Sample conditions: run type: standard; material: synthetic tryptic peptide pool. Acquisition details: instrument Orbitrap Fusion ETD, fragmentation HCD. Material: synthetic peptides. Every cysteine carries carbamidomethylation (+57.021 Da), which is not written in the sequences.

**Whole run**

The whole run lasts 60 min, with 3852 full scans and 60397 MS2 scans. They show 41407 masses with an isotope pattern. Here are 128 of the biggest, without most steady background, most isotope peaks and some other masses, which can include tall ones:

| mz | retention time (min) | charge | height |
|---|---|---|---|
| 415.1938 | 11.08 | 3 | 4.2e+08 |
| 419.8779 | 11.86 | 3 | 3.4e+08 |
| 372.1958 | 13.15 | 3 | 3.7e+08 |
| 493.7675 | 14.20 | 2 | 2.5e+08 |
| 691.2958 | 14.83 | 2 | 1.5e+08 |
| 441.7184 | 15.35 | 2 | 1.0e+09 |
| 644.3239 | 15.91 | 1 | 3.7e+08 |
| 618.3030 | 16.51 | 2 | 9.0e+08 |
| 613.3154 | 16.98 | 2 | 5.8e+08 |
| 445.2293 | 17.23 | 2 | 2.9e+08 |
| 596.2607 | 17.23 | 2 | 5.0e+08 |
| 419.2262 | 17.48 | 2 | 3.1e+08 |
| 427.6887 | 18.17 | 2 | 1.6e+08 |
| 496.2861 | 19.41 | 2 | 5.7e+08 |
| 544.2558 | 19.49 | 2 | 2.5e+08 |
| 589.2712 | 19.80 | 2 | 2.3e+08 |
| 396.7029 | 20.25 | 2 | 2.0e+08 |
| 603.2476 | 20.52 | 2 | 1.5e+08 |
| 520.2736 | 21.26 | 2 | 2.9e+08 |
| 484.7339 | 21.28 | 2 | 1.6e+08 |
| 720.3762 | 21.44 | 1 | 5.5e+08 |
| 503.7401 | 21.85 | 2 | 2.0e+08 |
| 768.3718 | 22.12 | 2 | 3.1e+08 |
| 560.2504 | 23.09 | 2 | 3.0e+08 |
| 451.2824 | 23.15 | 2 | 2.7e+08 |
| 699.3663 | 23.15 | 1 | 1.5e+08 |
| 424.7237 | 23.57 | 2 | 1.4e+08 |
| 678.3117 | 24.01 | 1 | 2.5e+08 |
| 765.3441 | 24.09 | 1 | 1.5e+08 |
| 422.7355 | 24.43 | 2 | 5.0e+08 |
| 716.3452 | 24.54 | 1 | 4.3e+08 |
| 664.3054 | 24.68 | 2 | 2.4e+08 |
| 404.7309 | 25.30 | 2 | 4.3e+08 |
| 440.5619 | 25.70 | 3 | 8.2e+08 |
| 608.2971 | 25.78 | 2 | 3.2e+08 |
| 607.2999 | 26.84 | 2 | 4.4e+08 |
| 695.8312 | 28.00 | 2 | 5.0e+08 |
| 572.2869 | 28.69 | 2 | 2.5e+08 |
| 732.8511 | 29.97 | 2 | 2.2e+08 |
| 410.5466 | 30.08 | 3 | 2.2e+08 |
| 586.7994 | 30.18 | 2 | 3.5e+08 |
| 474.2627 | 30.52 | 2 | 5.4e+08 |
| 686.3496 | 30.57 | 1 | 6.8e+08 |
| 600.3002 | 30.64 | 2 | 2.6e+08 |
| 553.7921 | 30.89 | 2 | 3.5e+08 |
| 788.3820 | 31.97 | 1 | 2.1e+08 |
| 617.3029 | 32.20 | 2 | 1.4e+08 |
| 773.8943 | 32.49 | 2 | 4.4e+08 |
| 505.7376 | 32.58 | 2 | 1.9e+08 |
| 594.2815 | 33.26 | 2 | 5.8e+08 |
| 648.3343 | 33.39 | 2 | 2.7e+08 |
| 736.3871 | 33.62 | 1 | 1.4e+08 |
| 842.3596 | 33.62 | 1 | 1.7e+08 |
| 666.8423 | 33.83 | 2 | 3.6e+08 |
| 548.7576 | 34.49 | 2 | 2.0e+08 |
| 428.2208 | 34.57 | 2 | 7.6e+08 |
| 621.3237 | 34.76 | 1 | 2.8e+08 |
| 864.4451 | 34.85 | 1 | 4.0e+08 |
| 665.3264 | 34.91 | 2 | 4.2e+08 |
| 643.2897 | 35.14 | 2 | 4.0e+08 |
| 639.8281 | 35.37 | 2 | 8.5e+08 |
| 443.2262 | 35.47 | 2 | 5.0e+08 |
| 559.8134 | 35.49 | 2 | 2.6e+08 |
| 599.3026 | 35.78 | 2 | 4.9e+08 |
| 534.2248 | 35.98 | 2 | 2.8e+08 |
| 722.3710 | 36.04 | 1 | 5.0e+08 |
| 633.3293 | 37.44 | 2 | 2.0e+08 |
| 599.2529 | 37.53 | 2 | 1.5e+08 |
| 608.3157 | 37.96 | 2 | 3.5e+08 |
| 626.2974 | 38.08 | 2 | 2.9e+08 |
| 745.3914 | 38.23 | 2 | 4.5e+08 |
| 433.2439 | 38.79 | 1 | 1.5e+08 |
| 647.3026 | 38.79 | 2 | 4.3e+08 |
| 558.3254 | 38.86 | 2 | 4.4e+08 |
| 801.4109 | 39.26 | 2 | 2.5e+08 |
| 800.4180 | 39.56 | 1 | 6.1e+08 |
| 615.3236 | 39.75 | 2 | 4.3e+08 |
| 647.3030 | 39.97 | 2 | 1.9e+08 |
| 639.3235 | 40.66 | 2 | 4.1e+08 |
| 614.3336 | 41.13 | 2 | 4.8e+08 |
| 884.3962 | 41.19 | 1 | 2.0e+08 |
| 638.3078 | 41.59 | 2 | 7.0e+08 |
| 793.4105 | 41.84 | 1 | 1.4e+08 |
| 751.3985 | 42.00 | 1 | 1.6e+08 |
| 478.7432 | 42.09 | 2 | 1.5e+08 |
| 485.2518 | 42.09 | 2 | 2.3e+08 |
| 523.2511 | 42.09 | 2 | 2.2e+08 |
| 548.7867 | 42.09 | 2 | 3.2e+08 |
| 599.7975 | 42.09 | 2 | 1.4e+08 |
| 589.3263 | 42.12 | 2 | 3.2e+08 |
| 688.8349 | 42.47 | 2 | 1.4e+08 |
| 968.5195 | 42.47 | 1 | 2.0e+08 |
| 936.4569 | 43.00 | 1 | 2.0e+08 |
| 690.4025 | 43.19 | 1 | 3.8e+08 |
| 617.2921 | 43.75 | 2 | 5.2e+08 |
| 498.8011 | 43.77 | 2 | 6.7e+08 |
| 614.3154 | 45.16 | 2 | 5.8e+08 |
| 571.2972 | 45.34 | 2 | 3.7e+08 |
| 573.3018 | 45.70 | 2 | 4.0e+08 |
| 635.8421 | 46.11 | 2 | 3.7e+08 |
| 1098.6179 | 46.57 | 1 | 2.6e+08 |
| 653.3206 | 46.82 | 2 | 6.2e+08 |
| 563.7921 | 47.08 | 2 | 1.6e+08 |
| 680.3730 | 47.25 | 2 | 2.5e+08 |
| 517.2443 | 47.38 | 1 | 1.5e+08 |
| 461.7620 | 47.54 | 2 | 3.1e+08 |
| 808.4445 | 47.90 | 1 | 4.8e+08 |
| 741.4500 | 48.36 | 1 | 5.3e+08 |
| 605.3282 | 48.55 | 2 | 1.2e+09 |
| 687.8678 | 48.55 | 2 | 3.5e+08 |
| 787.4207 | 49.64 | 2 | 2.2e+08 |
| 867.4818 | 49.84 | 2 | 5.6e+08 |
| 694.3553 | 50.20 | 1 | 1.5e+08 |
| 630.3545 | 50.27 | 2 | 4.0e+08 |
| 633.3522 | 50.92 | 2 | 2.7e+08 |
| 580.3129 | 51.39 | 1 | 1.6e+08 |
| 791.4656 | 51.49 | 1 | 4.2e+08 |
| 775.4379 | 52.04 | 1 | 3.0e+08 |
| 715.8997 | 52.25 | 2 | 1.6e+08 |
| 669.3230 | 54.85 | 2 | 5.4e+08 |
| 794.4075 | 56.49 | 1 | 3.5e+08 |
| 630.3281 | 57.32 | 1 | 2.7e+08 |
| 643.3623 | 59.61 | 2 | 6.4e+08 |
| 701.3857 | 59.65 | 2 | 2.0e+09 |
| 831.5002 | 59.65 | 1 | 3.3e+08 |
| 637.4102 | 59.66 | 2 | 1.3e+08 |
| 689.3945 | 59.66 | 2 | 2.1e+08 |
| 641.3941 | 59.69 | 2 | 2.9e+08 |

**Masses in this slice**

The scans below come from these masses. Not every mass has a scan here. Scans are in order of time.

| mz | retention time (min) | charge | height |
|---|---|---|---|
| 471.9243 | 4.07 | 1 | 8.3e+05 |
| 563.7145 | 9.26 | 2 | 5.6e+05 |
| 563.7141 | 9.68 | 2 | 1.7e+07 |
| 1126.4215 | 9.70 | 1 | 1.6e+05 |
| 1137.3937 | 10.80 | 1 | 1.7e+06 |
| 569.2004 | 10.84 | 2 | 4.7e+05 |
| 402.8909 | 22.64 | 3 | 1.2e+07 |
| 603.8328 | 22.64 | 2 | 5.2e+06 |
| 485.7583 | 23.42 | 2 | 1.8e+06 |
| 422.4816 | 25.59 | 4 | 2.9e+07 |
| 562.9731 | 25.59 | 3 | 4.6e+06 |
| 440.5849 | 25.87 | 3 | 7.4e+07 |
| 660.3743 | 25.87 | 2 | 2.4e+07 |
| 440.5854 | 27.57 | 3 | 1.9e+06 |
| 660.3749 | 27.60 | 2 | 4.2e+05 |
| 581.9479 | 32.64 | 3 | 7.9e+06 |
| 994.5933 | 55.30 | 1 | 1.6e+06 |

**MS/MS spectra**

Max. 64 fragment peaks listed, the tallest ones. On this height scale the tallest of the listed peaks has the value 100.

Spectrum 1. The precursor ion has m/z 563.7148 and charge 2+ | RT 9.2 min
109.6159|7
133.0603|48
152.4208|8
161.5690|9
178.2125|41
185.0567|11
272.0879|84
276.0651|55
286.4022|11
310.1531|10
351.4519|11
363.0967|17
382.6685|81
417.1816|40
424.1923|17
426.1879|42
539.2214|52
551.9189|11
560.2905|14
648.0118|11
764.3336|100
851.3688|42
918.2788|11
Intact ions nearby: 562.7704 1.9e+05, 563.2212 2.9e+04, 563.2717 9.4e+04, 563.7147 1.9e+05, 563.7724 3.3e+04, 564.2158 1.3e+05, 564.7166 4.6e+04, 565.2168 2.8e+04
Top hit: DCSPQN(deam)GGPGH, probability 99%
Identified fragments:
276.0651 → b2
310.1531 → y3
363.0967 → b3
382.6685 → y8++
417.1816 → y9-H2O++
424.1923 → y5
426.1879 → y9++
539.2214 → y6
764.3336 → y8
851.3688 → y9

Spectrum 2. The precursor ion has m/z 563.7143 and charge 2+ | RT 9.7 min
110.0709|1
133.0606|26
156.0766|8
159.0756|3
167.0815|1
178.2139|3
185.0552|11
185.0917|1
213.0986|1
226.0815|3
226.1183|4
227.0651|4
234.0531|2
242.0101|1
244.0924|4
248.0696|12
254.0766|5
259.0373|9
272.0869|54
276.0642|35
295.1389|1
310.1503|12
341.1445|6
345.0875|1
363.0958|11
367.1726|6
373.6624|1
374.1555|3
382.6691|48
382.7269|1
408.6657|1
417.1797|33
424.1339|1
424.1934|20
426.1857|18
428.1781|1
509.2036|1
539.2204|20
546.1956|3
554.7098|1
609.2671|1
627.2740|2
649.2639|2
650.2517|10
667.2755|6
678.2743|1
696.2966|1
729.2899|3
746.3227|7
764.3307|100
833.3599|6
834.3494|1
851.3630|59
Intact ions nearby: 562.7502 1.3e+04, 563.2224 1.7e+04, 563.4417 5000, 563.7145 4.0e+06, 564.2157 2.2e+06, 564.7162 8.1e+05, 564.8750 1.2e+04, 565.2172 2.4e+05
The same precursor as scan 1 and at about the same time. Recurring here: that scan's b3, y3, y5, y6, y8, y8++, y9 and y9++.
Top hit: DCSPQN(deam)GGPGH, probability 99%
Identified fragments:
110.0709 → imm H
156.0766 → y1
167.0815 → internal SP-H2O
185.0917 → internal SP
213.0986 → y2
226.1183 → internal PQ
244.0924 → internal QN(deam)
248.0696 → a2
276.0642 → b2
310.1503 → y3
341.1445 → internal PQN(deam)
345.0875 → b3-H2O
363.0958 → b3
367.1726 → y4
374.1555 → y8-NH3++
382.6691 → y8++
417.1797 → y9-H2O++
424.1934 → y5
426.1857 → y9++
428.1781 → internal SPQN(deam)
539.2204 → y6
554.7098 → precursor-H2O++
650.2517 → y7-NH3
667.2755 → y7
764.3307 → y8
833.3599 → y9-H2O
851.3630 → y9

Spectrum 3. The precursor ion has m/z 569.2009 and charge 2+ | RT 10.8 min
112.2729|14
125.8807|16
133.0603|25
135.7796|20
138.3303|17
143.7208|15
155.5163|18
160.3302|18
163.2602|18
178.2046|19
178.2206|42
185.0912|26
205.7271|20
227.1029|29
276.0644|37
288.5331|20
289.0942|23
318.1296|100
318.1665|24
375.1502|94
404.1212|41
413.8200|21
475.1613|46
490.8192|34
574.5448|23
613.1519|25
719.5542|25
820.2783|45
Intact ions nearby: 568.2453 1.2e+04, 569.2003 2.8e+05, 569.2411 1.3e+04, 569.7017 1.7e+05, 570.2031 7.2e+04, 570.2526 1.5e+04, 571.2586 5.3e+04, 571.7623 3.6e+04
Top hit: DCQACQGPSD, probability 99%
Identified fragments:
185.0912 → internal PS
276.0644 → b2
289.0942 → internal CQ
318.1296 → y3
375.1502 → y4
404.1212 → b3
475.1613 → b4
820.2783 → b7

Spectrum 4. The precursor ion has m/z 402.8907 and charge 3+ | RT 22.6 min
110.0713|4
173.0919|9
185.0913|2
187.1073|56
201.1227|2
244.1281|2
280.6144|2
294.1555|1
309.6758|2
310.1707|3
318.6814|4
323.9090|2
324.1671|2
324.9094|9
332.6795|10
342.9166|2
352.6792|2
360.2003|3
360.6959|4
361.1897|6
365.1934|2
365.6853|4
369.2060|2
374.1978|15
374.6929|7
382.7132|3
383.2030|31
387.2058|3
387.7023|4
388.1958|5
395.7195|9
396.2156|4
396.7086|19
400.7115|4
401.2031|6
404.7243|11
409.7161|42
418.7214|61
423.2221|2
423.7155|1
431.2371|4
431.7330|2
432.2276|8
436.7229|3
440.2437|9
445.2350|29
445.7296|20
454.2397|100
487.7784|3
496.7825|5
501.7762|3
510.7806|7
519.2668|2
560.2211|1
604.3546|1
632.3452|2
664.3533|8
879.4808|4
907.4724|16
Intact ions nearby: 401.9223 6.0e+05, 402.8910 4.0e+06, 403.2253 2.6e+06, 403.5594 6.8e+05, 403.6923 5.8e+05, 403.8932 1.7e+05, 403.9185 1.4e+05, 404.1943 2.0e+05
Top hit: QERLHTAALPA, probability 99%
Identified fragments:
110.0713 → imm H
173.0919 → internal TA
187.1073 → y2
244.1281 → internal TAA
324.1671 → b5-NH3++
332.6795 → b5++
374.1978 → b6-H2O++
374.6929 → b6-NH3++
383.2030 → b6++
409.7161 → b7-H2O++
418.7214 → b7++
445.2350 → b8-H2O++
445.7296 → b8-NH3++
454.2397 → b8++
501.7762 → b9-H2O++
510.7806 → b9++
664.3533 → b5
879.4808 → a8
907.4724 → b8

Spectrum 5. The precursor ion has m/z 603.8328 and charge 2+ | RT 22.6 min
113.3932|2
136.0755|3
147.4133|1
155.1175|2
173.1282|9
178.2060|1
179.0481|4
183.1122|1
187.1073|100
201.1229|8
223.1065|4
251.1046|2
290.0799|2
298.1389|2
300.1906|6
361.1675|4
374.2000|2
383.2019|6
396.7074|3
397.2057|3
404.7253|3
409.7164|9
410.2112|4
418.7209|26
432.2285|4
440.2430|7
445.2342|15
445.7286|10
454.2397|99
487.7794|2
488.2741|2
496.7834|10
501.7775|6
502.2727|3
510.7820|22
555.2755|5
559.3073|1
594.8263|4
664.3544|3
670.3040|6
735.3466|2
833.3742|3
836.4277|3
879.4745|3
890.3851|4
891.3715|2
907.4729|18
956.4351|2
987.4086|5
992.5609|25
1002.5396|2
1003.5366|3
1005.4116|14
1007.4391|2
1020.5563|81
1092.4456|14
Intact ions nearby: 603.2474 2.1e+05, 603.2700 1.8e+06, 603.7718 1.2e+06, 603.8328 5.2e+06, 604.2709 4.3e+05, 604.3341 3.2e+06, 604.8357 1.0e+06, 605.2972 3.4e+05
The same neutral mass as scan 4, at another charge and at about the same time. Recurring here: that scan's b5, b6++, b7++, b8, b8++, b9++ and y2.
Top hit: QERLHTAALPA, probability 99%
Identified fragments:
187.1073 → y2
300.1906 → y3
374.2000 → b6-H2O++
383.2019 → b6++
409.7164 → b7-H2O++
410.2112 → b7-NH3++
418.7209 → b7++
445.2342 → b8-H2O++
445.7286 → b8-NH3++
454.2397 → b8++
501.7775 → b9-H2O++
502.2727 → b9-NH3++
510.7820 → b9++
559.3073 → b10++
594.8263 → precursor-H2O++
664.3544 → b5
836.4277 → b7
879.4745 → a8
907.4729 → b8
992.5609 → a9
1002.5396 → b9-H2O
1003.5366 → b9-NH3
1020.5563 → b9

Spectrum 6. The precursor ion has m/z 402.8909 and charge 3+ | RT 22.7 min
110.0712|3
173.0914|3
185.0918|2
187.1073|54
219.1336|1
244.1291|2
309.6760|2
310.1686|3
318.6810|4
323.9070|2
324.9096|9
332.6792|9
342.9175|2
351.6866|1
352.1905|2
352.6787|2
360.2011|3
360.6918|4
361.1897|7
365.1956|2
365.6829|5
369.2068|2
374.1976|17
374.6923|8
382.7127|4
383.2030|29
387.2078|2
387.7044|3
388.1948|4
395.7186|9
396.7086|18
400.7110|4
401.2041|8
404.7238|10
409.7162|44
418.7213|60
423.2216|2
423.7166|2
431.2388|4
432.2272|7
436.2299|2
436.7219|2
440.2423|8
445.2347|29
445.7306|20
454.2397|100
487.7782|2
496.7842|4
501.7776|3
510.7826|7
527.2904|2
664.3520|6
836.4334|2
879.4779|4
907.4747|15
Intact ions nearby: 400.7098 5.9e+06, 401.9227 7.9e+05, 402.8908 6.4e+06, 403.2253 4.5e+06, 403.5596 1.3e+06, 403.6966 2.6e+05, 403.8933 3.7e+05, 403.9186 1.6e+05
The same neutral mass as scan 5, at another charge and at about the same time. Recurring here: that scan's b5, b6++, b7, b7++, b8, b8++, b9++ and y2.
Top hit: QERLHTAALPA, probability 99%
Identified fragments:
110.0712 → imm H
173.0914 → internal TA
187.1073 → y2
244.1291 → internal TAA
332.6792 → b5++
360.2011 → y10+++
374.1976 → b6-H2O++
374.6923 → b6-NH3++
383.2030 → b6++
409.7162 → b7-H2O++
418.7213 → b7++
445.2347 → b8-H2O++
445.7306 → b8-NH3++
454.2397 → b8++
501.7776 → b9-H2O++
510.7826 → b9++
527.2904 → b4
664.3520 → b5
836.4334 → b7
879.4779 → a8
907.4747 → b8

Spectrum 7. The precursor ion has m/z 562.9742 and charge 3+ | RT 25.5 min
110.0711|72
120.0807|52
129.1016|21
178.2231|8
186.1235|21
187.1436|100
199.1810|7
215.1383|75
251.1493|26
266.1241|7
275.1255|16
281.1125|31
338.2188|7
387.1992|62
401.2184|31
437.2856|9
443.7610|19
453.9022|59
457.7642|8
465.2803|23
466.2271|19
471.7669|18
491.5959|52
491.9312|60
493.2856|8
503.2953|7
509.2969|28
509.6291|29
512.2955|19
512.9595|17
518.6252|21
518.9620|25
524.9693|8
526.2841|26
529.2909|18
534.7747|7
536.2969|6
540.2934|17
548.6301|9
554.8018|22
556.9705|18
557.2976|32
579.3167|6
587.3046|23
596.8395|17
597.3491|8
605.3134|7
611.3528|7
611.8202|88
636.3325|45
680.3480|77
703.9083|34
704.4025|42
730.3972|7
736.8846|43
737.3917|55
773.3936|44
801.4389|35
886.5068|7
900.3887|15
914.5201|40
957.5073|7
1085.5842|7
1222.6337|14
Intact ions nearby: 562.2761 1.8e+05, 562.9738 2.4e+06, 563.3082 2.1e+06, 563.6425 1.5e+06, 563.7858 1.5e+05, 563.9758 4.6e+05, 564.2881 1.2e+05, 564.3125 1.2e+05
Top hit: TLIHHQAIHGIGKFD, probability 99%
Identified fragments:
110.0711 → imm H
120.0807 → imm F
186.1235 → internal GK
187.1436 → a2
215.1383 → b2
251.1493 → internal IH
266.1241 → internal HQ
275.1255 → internal HH
281.1125 → y2
387.1992 → y7++
401.2184 → b7++
437.2856 → a4
453.9022 → y12+++
457.7642 → b8++
465.2803 → b4
466.2271 → y4
491.5959 → y13+++
491.9312 → y13+++ 13C
526.2841 → b9++
529.2909 → y14+++
534.7747 → y10-NH3++
554.8018 → b10++
556.9705 → precursor-H2O+++
557.2976 → precursor-NH3+++
579.3167 → y5
611.3528 → b11++
611.8202 → y11++
636.3325 → y6
680.3480 → y12++
703.9083 → b13++
730.3972 → b6
736.8846 → y13++
737.3917 → y13++ 13C
773.3936 → y7
801.4389 → b7
914.5201 → b8
957.5073 → y9
1085.5842 → y10
1222.6337 → y11

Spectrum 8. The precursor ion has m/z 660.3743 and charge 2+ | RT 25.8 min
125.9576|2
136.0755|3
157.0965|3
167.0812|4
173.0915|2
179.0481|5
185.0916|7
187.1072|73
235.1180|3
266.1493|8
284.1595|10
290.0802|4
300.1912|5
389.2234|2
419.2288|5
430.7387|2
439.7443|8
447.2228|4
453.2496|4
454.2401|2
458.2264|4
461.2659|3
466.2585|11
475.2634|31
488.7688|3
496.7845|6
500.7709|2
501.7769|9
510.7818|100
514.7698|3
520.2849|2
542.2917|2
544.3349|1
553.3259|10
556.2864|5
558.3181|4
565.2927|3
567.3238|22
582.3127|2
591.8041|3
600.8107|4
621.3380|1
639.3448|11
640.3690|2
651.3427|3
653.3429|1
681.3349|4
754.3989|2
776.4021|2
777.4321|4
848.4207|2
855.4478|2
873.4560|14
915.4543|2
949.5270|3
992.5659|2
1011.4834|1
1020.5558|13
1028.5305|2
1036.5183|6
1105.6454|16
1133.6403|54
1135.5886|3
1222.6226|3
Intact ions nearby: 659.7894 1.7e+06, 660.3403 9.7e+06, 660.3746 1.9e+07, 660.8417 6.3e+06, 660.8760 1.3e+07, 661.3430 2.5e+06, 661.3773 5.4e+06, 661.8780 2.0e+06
Compared with scan 5, this peptide measures about 113.08 Da heavier. The peaks in common include that scan's y2 and y3. Moved by the same mass, divided by the ion's charge: scan 5's b5 to 777.4321 (b6 here), b6++ to 439.7443 (b7++ here), b7 to 949.5270 (b8 here), b7++ to 475.2634 (b8++ here), b8 to 1020.5558 (b9 here).
Top hit: IQERLHTAALPA, probability 99%
Identified fragments:
173.0915 → internal TA
187.1072 → y2
300.1912 → y3
389.2234 → b6++
430.7387 → b7-H2O++
439.7443 → b7++
466.2585 → b8-H2O++
475.2634 → b8++
501.7769 → b9-H2O++
510.7818 → b9++
558.3181 → b10-H2O++
567.3238 → b10++
777.4321 → b6
949.5270 → b8
992.5659 → a9
1020.5558 → b9
1105.6454 → a10
1133.6403 → b10

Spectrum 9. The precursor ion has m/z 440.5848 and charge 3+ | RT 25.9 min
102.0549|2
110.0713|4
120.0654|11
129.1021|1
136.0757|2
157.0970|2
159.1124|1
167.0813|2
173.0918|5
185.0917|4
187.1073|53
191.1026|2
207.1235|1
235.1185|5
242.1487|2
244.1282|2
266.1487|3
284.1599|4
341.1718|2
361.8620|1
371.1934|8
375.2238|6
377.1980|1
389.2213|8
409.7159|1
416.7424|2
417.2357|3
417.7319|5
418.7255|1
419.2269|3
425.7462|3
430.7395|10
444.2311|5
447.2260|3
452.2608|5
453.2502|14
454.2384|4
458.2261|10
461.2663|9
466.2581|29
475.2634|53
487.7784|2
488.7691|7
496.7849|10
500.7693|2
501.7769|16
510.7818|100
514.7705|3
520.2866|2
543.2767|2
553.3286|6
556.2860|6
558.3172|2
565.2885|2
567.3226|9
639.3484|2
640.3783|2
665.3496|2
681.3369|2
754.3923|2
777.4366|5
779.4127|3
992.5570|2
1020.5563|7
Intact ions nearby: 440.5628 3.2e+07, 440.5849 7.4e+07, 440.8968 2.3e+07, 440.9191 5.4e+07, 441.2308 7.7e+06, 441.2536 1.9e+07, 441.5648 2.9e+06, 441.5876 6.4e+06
The same neutral mass as scan 8, in a different charge state and at about the same time. Recurring here: that scan's b6, b6++, b8++, b9, b9++, b10++ and y2.
Top hit: IQERLHTAALPA, probability 99%
Identified fragments:
102.0549 → imm E
110.0713 → imm H
173.0918 → internal TA
187.1073 → y2
242.1487 → b2
244.1282 → internal TAA
371.1934 → b3
389.2213 → b6++
430.7395 → b7-H2O++
466.2581 → b8-H2O++
475.2634 → b8++
501.7769 → b9-H2O++
510.7818 → b9++
558.3172 → b10-H2O++
567.3226 → b10++
640.3783 → b5
777.4366 → b6
992.5570 → a9
1020.5563 → b9

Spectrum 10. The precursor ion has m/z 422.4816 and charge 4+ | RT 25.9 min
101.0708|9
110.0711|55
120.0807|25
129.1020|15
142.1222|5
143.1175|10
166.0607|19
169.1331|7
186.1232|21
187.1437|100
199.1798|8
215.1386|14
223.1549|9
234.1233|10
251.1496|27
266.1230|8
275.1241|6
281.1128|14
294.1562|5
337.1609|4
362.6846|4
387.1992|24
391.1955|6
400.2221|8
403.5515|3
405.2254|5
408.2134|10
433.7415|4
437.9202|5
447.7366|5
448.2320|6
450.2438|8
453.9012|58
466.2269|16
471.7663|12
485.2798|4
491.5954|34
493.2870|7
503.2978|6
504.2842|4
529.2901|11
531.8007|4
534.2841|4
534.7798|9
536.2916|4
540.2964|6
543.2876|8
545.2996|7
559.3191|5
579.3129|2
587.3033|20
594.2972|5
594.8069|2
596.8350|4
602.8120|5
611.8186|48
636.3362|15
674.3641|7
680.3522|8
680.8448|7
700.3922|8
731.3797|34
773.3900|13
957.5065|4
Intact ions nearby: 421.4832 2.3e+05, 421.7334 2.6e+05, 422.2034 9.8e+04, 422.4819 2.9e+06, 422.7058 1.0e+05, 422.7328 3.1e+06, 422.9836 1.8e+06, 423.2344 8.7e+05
Same neutral mass as scan 7, in a different charge state and at about the same time. Recurring here: scan 7's y7, y7++, y9, y11++, y12++, y12+++, y13+++ and y14+++.
Top hit: TLIHHQAIHGIGKFD, probability 99%
Identified fragments:
101.0708 → imm Q
110.0711 → imm H
120.0807 → imm F
186.1232 → internal GK
187.1437 → a2
215.1386 → b2
223.1549 → internal IH-CO
251.1496 → internal IH
266.1230 → internal HQ
275.1241 → internal HH
281.1128 → y2
337.1609 → internal HQA
387.1992 → y7++
391.1955 → y3-H2O
408.2134 → y11+++
450.2438 → internal HQAI
453.9012 → y12+++
466.2269 → y4
491.5954 → y13+++
529.2901 → y14+++
534.2841 → y10-H2O++
534.7798 → y10-NH3++
543.2876 → y10++
579.3129 → y5
602.8120 → y11-H2O++
611.8186 → y11++
636.3362 → y6
680.3522 → y12++
773.3900 → y7
957.5065 → y9

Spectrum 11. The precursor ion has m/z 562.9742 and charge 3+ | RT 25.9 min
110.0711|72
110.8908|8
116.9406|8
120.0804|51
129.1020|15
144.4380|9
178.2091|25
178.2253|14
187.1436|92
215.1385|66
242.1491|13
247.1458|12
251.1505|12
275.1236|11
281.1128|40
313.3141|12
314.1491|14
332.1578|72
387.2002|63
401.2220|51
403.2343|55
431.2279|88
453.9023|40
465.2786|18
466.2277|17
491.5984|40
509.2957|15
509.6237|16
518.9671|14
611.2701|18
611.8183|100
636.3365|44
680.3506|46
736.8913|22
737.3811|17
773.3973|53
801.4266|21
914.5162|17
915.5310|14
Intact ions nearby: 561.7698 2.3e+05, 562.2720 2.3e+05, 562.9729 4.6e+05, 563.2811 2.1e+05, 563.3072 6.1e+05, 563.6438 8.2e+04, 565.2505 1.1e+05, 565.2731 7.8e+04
Same precursor as scan 7 and at about the same time. Shared peaks include that scan's y6, y7, y7++, y11++, y12++, y12+++, y13++ and y13+++.
Top hit: TLIHHQAIHGIGKFD, probability 99%
Identified fragments:
110.0711 → imm H
120.0804 → imm F
187.1436 → a2
215.1385 → b2
251.1505 → internal IH
275.1236 → internal HH
281.1128 → y2
387.2002 → y7++
401.2220 → b7++
453.9023 → y12+++
465.2786 → b4
466.2277 → y4
491.5984 → y13+++
611.8183 → y11++
636.3365 → y6
680.3506 → y12++
736.8913 → y13++
773.3973 → y7
801.4266 → b7
914.5162 → b8

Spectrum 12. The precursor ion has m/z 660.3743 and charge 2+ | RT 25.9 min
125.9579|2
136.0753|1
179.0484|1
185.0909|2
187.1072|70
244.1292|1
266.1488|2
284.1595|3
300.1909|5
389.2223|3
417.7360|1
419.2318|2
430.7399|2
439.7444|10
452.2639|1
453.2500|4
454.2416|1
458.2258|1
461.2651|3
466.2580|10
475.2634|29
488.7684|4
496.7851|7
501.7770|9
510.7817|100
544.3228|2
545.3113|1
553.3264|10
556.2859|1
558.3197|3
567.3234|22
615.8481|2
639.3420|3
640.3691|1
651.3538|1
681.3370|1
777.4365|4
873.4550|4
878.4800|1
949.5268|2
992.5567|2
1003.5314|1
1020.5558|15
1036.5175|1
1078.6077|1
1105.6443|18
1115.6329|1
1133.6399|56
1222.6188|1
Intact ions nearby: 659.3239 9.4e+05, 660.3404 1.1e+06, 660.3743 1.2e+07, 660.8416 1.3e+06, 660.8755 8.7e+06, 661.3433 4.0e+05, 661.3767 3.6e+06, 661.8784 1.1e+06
The same precursor as scan 8 and at about the same time. The peaks in common include scan 8's b8, b8++, b9, b9++, b10, b10++, y2 and y3.
Top hit: IQERLHTAALPA, probability 99%
Identified fragments:
187.1072 → y2
244.1292 → internal TAA
300.1909 → y3
389.2223 → b6++
430.7399 → b7-H2O++
439.7444 → b7++
466.2580 → b8-H2O++
475.2634 → b8++
501.7770 → b9-H2O++
510.7817 → b9++
558.3197 → b10-H2O++
567.3234 → b10++
615.8481 → b11++
777.4365 → b6
878.4800 → b7
949.5268 → b8
992.5567 → a9
1003.5314 → b9-NH3
1020.5558 → b9
1078.6077 → y10
1105.6443 → a10
1115.6329 → b10-H2O
1133.6399 → b10

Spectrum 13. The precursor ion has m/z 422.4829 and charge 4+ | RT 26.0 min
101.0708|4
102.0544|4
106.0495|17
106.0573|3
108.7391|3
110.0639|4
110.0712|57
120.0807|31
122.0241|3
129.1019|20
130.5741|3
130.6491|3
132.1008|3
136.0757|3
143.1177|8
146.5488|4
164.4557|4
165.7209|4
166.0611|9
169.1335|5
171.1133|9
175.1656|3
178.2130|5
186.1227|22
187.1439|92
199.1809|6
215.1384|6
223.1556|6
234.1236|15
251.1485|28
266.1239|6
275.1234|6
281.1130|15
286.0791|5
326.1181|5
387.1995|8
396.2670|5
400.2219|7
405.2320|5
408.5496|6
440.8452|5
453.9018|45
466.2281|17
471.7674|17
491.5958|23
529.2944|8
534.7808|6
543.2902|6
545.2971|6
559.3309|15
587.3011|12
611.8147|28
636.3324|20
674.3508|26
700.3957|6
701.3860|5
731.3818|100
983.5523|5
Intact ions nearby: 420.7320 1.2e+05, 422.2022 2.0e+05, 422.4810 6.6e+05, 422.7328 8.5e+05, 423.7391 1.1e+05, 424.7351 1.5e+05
The same neutral mass as scan 7, at another charge and at about the same time. Recurring here: that scan's y2, y4, y6, y7++, y11++, y12+++, y13+++ and y14+++.
Top hit: TLIHHQAIHGIGKFD, probability 99%
Identified fragments:
101.0708 → imm Q
110.0712 → imm H
120.0807 → imm F
143.1177 → internal GI-CO
171.1133 → internal GI
186.1227 → internal GK
187.1439 → a2
215.1384 → b2
223.1556 → internal IH-CO
251.1485 → internal IH
266.1239 → internal HQ
275.1234 → internal HH
281.1130 → y2
387.1995 → y7++
453.9018 → y12+++
466.2281 → y4
491.5958 → y13+++
529.2944 → y14+++
534.7808 → y10-NH3++
543.2902 → y10++
611.8147 → y11++
636.3324 → y6

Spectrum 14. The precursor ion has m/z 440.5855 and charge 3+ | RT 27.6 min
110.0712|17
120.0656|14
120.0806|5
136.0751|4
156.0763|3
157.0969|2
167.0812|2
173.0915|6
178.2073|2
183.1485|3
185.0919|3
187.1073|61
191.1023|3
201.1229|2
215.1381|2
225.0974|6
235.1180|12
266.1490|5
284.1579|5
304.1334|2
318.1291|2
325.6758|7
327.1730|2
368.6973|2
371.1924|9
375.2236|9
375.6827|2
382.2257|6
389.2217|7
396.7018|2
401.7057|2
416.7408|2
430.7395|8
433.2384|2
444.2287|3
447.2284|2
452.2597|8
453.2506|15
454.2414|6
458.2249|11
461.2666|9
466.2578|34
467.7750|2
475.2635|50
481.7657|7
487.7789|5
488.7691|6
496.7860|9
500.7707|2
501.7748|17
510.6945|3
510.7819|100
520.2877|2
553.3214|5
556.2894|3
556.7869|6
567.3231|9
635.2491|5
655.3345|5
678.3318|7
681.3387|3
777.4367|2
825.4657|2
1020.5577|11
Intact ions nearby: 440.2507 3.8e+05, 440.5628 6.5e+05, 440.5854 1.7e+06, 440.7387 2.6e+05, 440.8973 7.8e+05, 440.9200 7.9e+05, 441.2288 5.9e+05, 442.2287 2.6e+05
The same neutral mass as scan 8, at another charge, but 2 min later. The peaks in common include scan 8's b6, b6++, b8++, b9, b9++, b10++ and y2.
Top hit: IQERLHTAALPA, probability 90%
Identified fragments:
110.0712 → imm H
173.0915 → internal TA
187.1073 → y2
371.1924 → b3
389.2217 → b6++
430.7395 → b7-H2O++
466.2578 → b8-H2O++
475.2635 → b8++
501.7748 → b9-H2O++
510.7819 → b9++
567.3231 → b10++
777.4367 → b6
1020.5577 → b9

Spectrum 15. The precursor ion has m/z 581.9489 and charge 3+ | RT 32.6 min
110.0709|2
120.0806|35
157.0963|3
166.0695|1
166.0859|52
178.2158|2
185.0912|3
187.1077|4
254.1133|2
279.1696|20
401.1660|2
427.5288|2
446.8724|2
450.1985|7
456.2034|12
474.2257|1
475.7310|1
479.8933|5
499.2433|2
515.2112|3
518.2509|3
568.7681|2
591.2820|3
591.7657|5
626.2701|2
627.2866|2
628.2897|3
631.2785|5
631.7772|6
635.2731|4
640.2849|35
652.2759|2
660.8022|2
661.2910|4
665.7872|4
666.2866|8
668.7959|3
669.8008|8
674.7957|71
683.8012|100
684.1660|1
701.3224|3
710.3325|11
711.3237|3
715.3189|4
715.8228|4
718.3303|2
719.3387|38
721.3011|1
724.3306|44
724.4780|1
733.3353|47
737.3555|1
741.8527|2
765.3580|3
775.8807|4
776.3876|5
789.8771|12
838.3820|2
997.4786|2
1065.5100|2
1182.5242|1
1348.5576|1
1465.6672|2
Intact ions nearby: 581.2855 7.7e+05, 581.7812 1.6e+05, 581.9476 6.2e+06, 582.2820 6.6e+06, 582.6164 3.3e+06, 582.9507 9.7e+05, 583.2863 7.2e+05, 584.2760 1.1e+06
Top hit: PSSENLHRNEDSVLF, probability 99%
Identified fragments:
110.0709 → imm H
120.0806 → imm F
157.0963 → a2
166.0859 → y1
185.0912 → b2
187.1077 → internal SV
254.1133 → b3-H2O
279.1696 → y2
401.1660 → b4
515.2112 → b5
518.2509 → b9++
628.2897 → b6
631.2785 → b11-H2O++
631.7772 → b11-NH3++
640.2849 → b11++
674.7957 → b12-H2O++
683.8012 → b12++
724.3306 → b13-H2O++
733.3353 → b13++
737.3555 → a7
765.3580 → b7
789.8771 → b14++
1465.6672 → b13

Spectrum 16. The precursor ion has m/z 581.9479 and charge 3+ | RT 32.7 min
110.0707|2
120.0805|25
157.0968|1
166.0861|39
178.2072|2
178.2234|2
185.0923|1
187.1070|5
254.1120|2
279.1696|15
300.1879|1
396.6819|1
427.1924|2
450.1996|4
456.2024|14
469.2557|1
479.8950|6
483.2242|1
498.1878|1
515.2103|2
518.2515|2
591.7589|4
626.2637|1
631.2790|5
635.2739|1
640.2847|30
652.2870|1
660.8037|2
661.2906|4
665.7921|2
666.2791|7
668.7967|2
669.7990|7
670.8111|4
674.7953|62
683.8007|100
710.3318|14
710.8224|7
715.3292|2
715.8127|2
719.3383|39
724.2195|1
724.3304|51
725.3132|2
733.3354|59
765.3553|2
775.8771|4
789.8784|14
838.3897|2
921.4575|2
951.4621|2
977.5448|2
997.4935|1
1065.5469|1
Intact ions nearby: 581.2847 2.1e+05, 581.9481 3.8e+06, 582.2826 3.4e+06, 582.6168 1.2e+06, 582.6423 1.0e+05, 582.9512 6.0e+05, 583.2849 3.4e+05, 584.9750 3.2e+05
Same precursor as scan 15 and at about the same time. Shared peaks include that scan's b7, b9++, b11++, b12++, b13++, b14++, y1 and y2.
Top hit: PSSENLHRNEDSVLF, probability 99%
Identified fragments:
110.0707 → imm H
120.0805 → imm F
157.0968 → a2
166.0861 → y1
185.0923 → b2
187.1070 → internal SV
254.1120 → b3-H2O
279.1696 → y2
498.1878 → b5-NH3
515.2103 → b5
518.2515 → b9++
631.2790 → b11-H2O++
640.2847 → b11++
674.7953 → b12-H2O++
683.8007 → b12++
724.3304 → b13-H2O++
733.3354 → b13++
765.3553 → b7
789.8784 → b14++
921.4575 → b8

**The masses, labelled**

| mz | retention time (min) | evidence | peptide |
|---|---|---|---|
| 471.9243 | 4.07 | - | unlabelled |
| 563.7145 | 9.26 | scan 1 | DCSPQN(deam)GGPGH |
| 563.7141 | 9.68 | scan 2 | DCSPQN(deam)GGPGH |
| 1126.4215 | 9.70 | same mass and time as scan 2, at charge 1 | DCSPQN(deam)GGPGH |
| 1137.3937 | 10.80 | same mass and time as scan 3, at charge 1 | DCQACQGPSD |
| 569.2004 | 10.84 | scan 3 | DCQACQGPSD |
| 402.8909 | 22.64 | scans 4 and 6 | QERLHTAALPA |
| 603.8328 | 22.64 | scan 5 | QERLHTAALPA |
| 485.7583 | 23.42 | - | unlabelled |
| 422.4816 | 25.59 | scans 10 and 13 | TLIHHQAIHGIGKFD |
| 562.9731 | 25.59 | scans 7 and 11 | TLIHHQAIHGIGKFD |
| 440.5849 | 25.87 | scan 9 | IQERLHTAALPA |
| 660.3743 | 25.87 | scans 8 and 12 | IQERLHTAALPA |
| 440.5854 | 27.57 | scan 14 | IQERLHTAALPA |
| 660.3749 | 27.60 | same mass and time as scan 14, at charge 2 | IQERLHTAALPA |
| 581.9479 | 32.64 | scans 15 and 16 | PSSENLHRNEDSVLF |
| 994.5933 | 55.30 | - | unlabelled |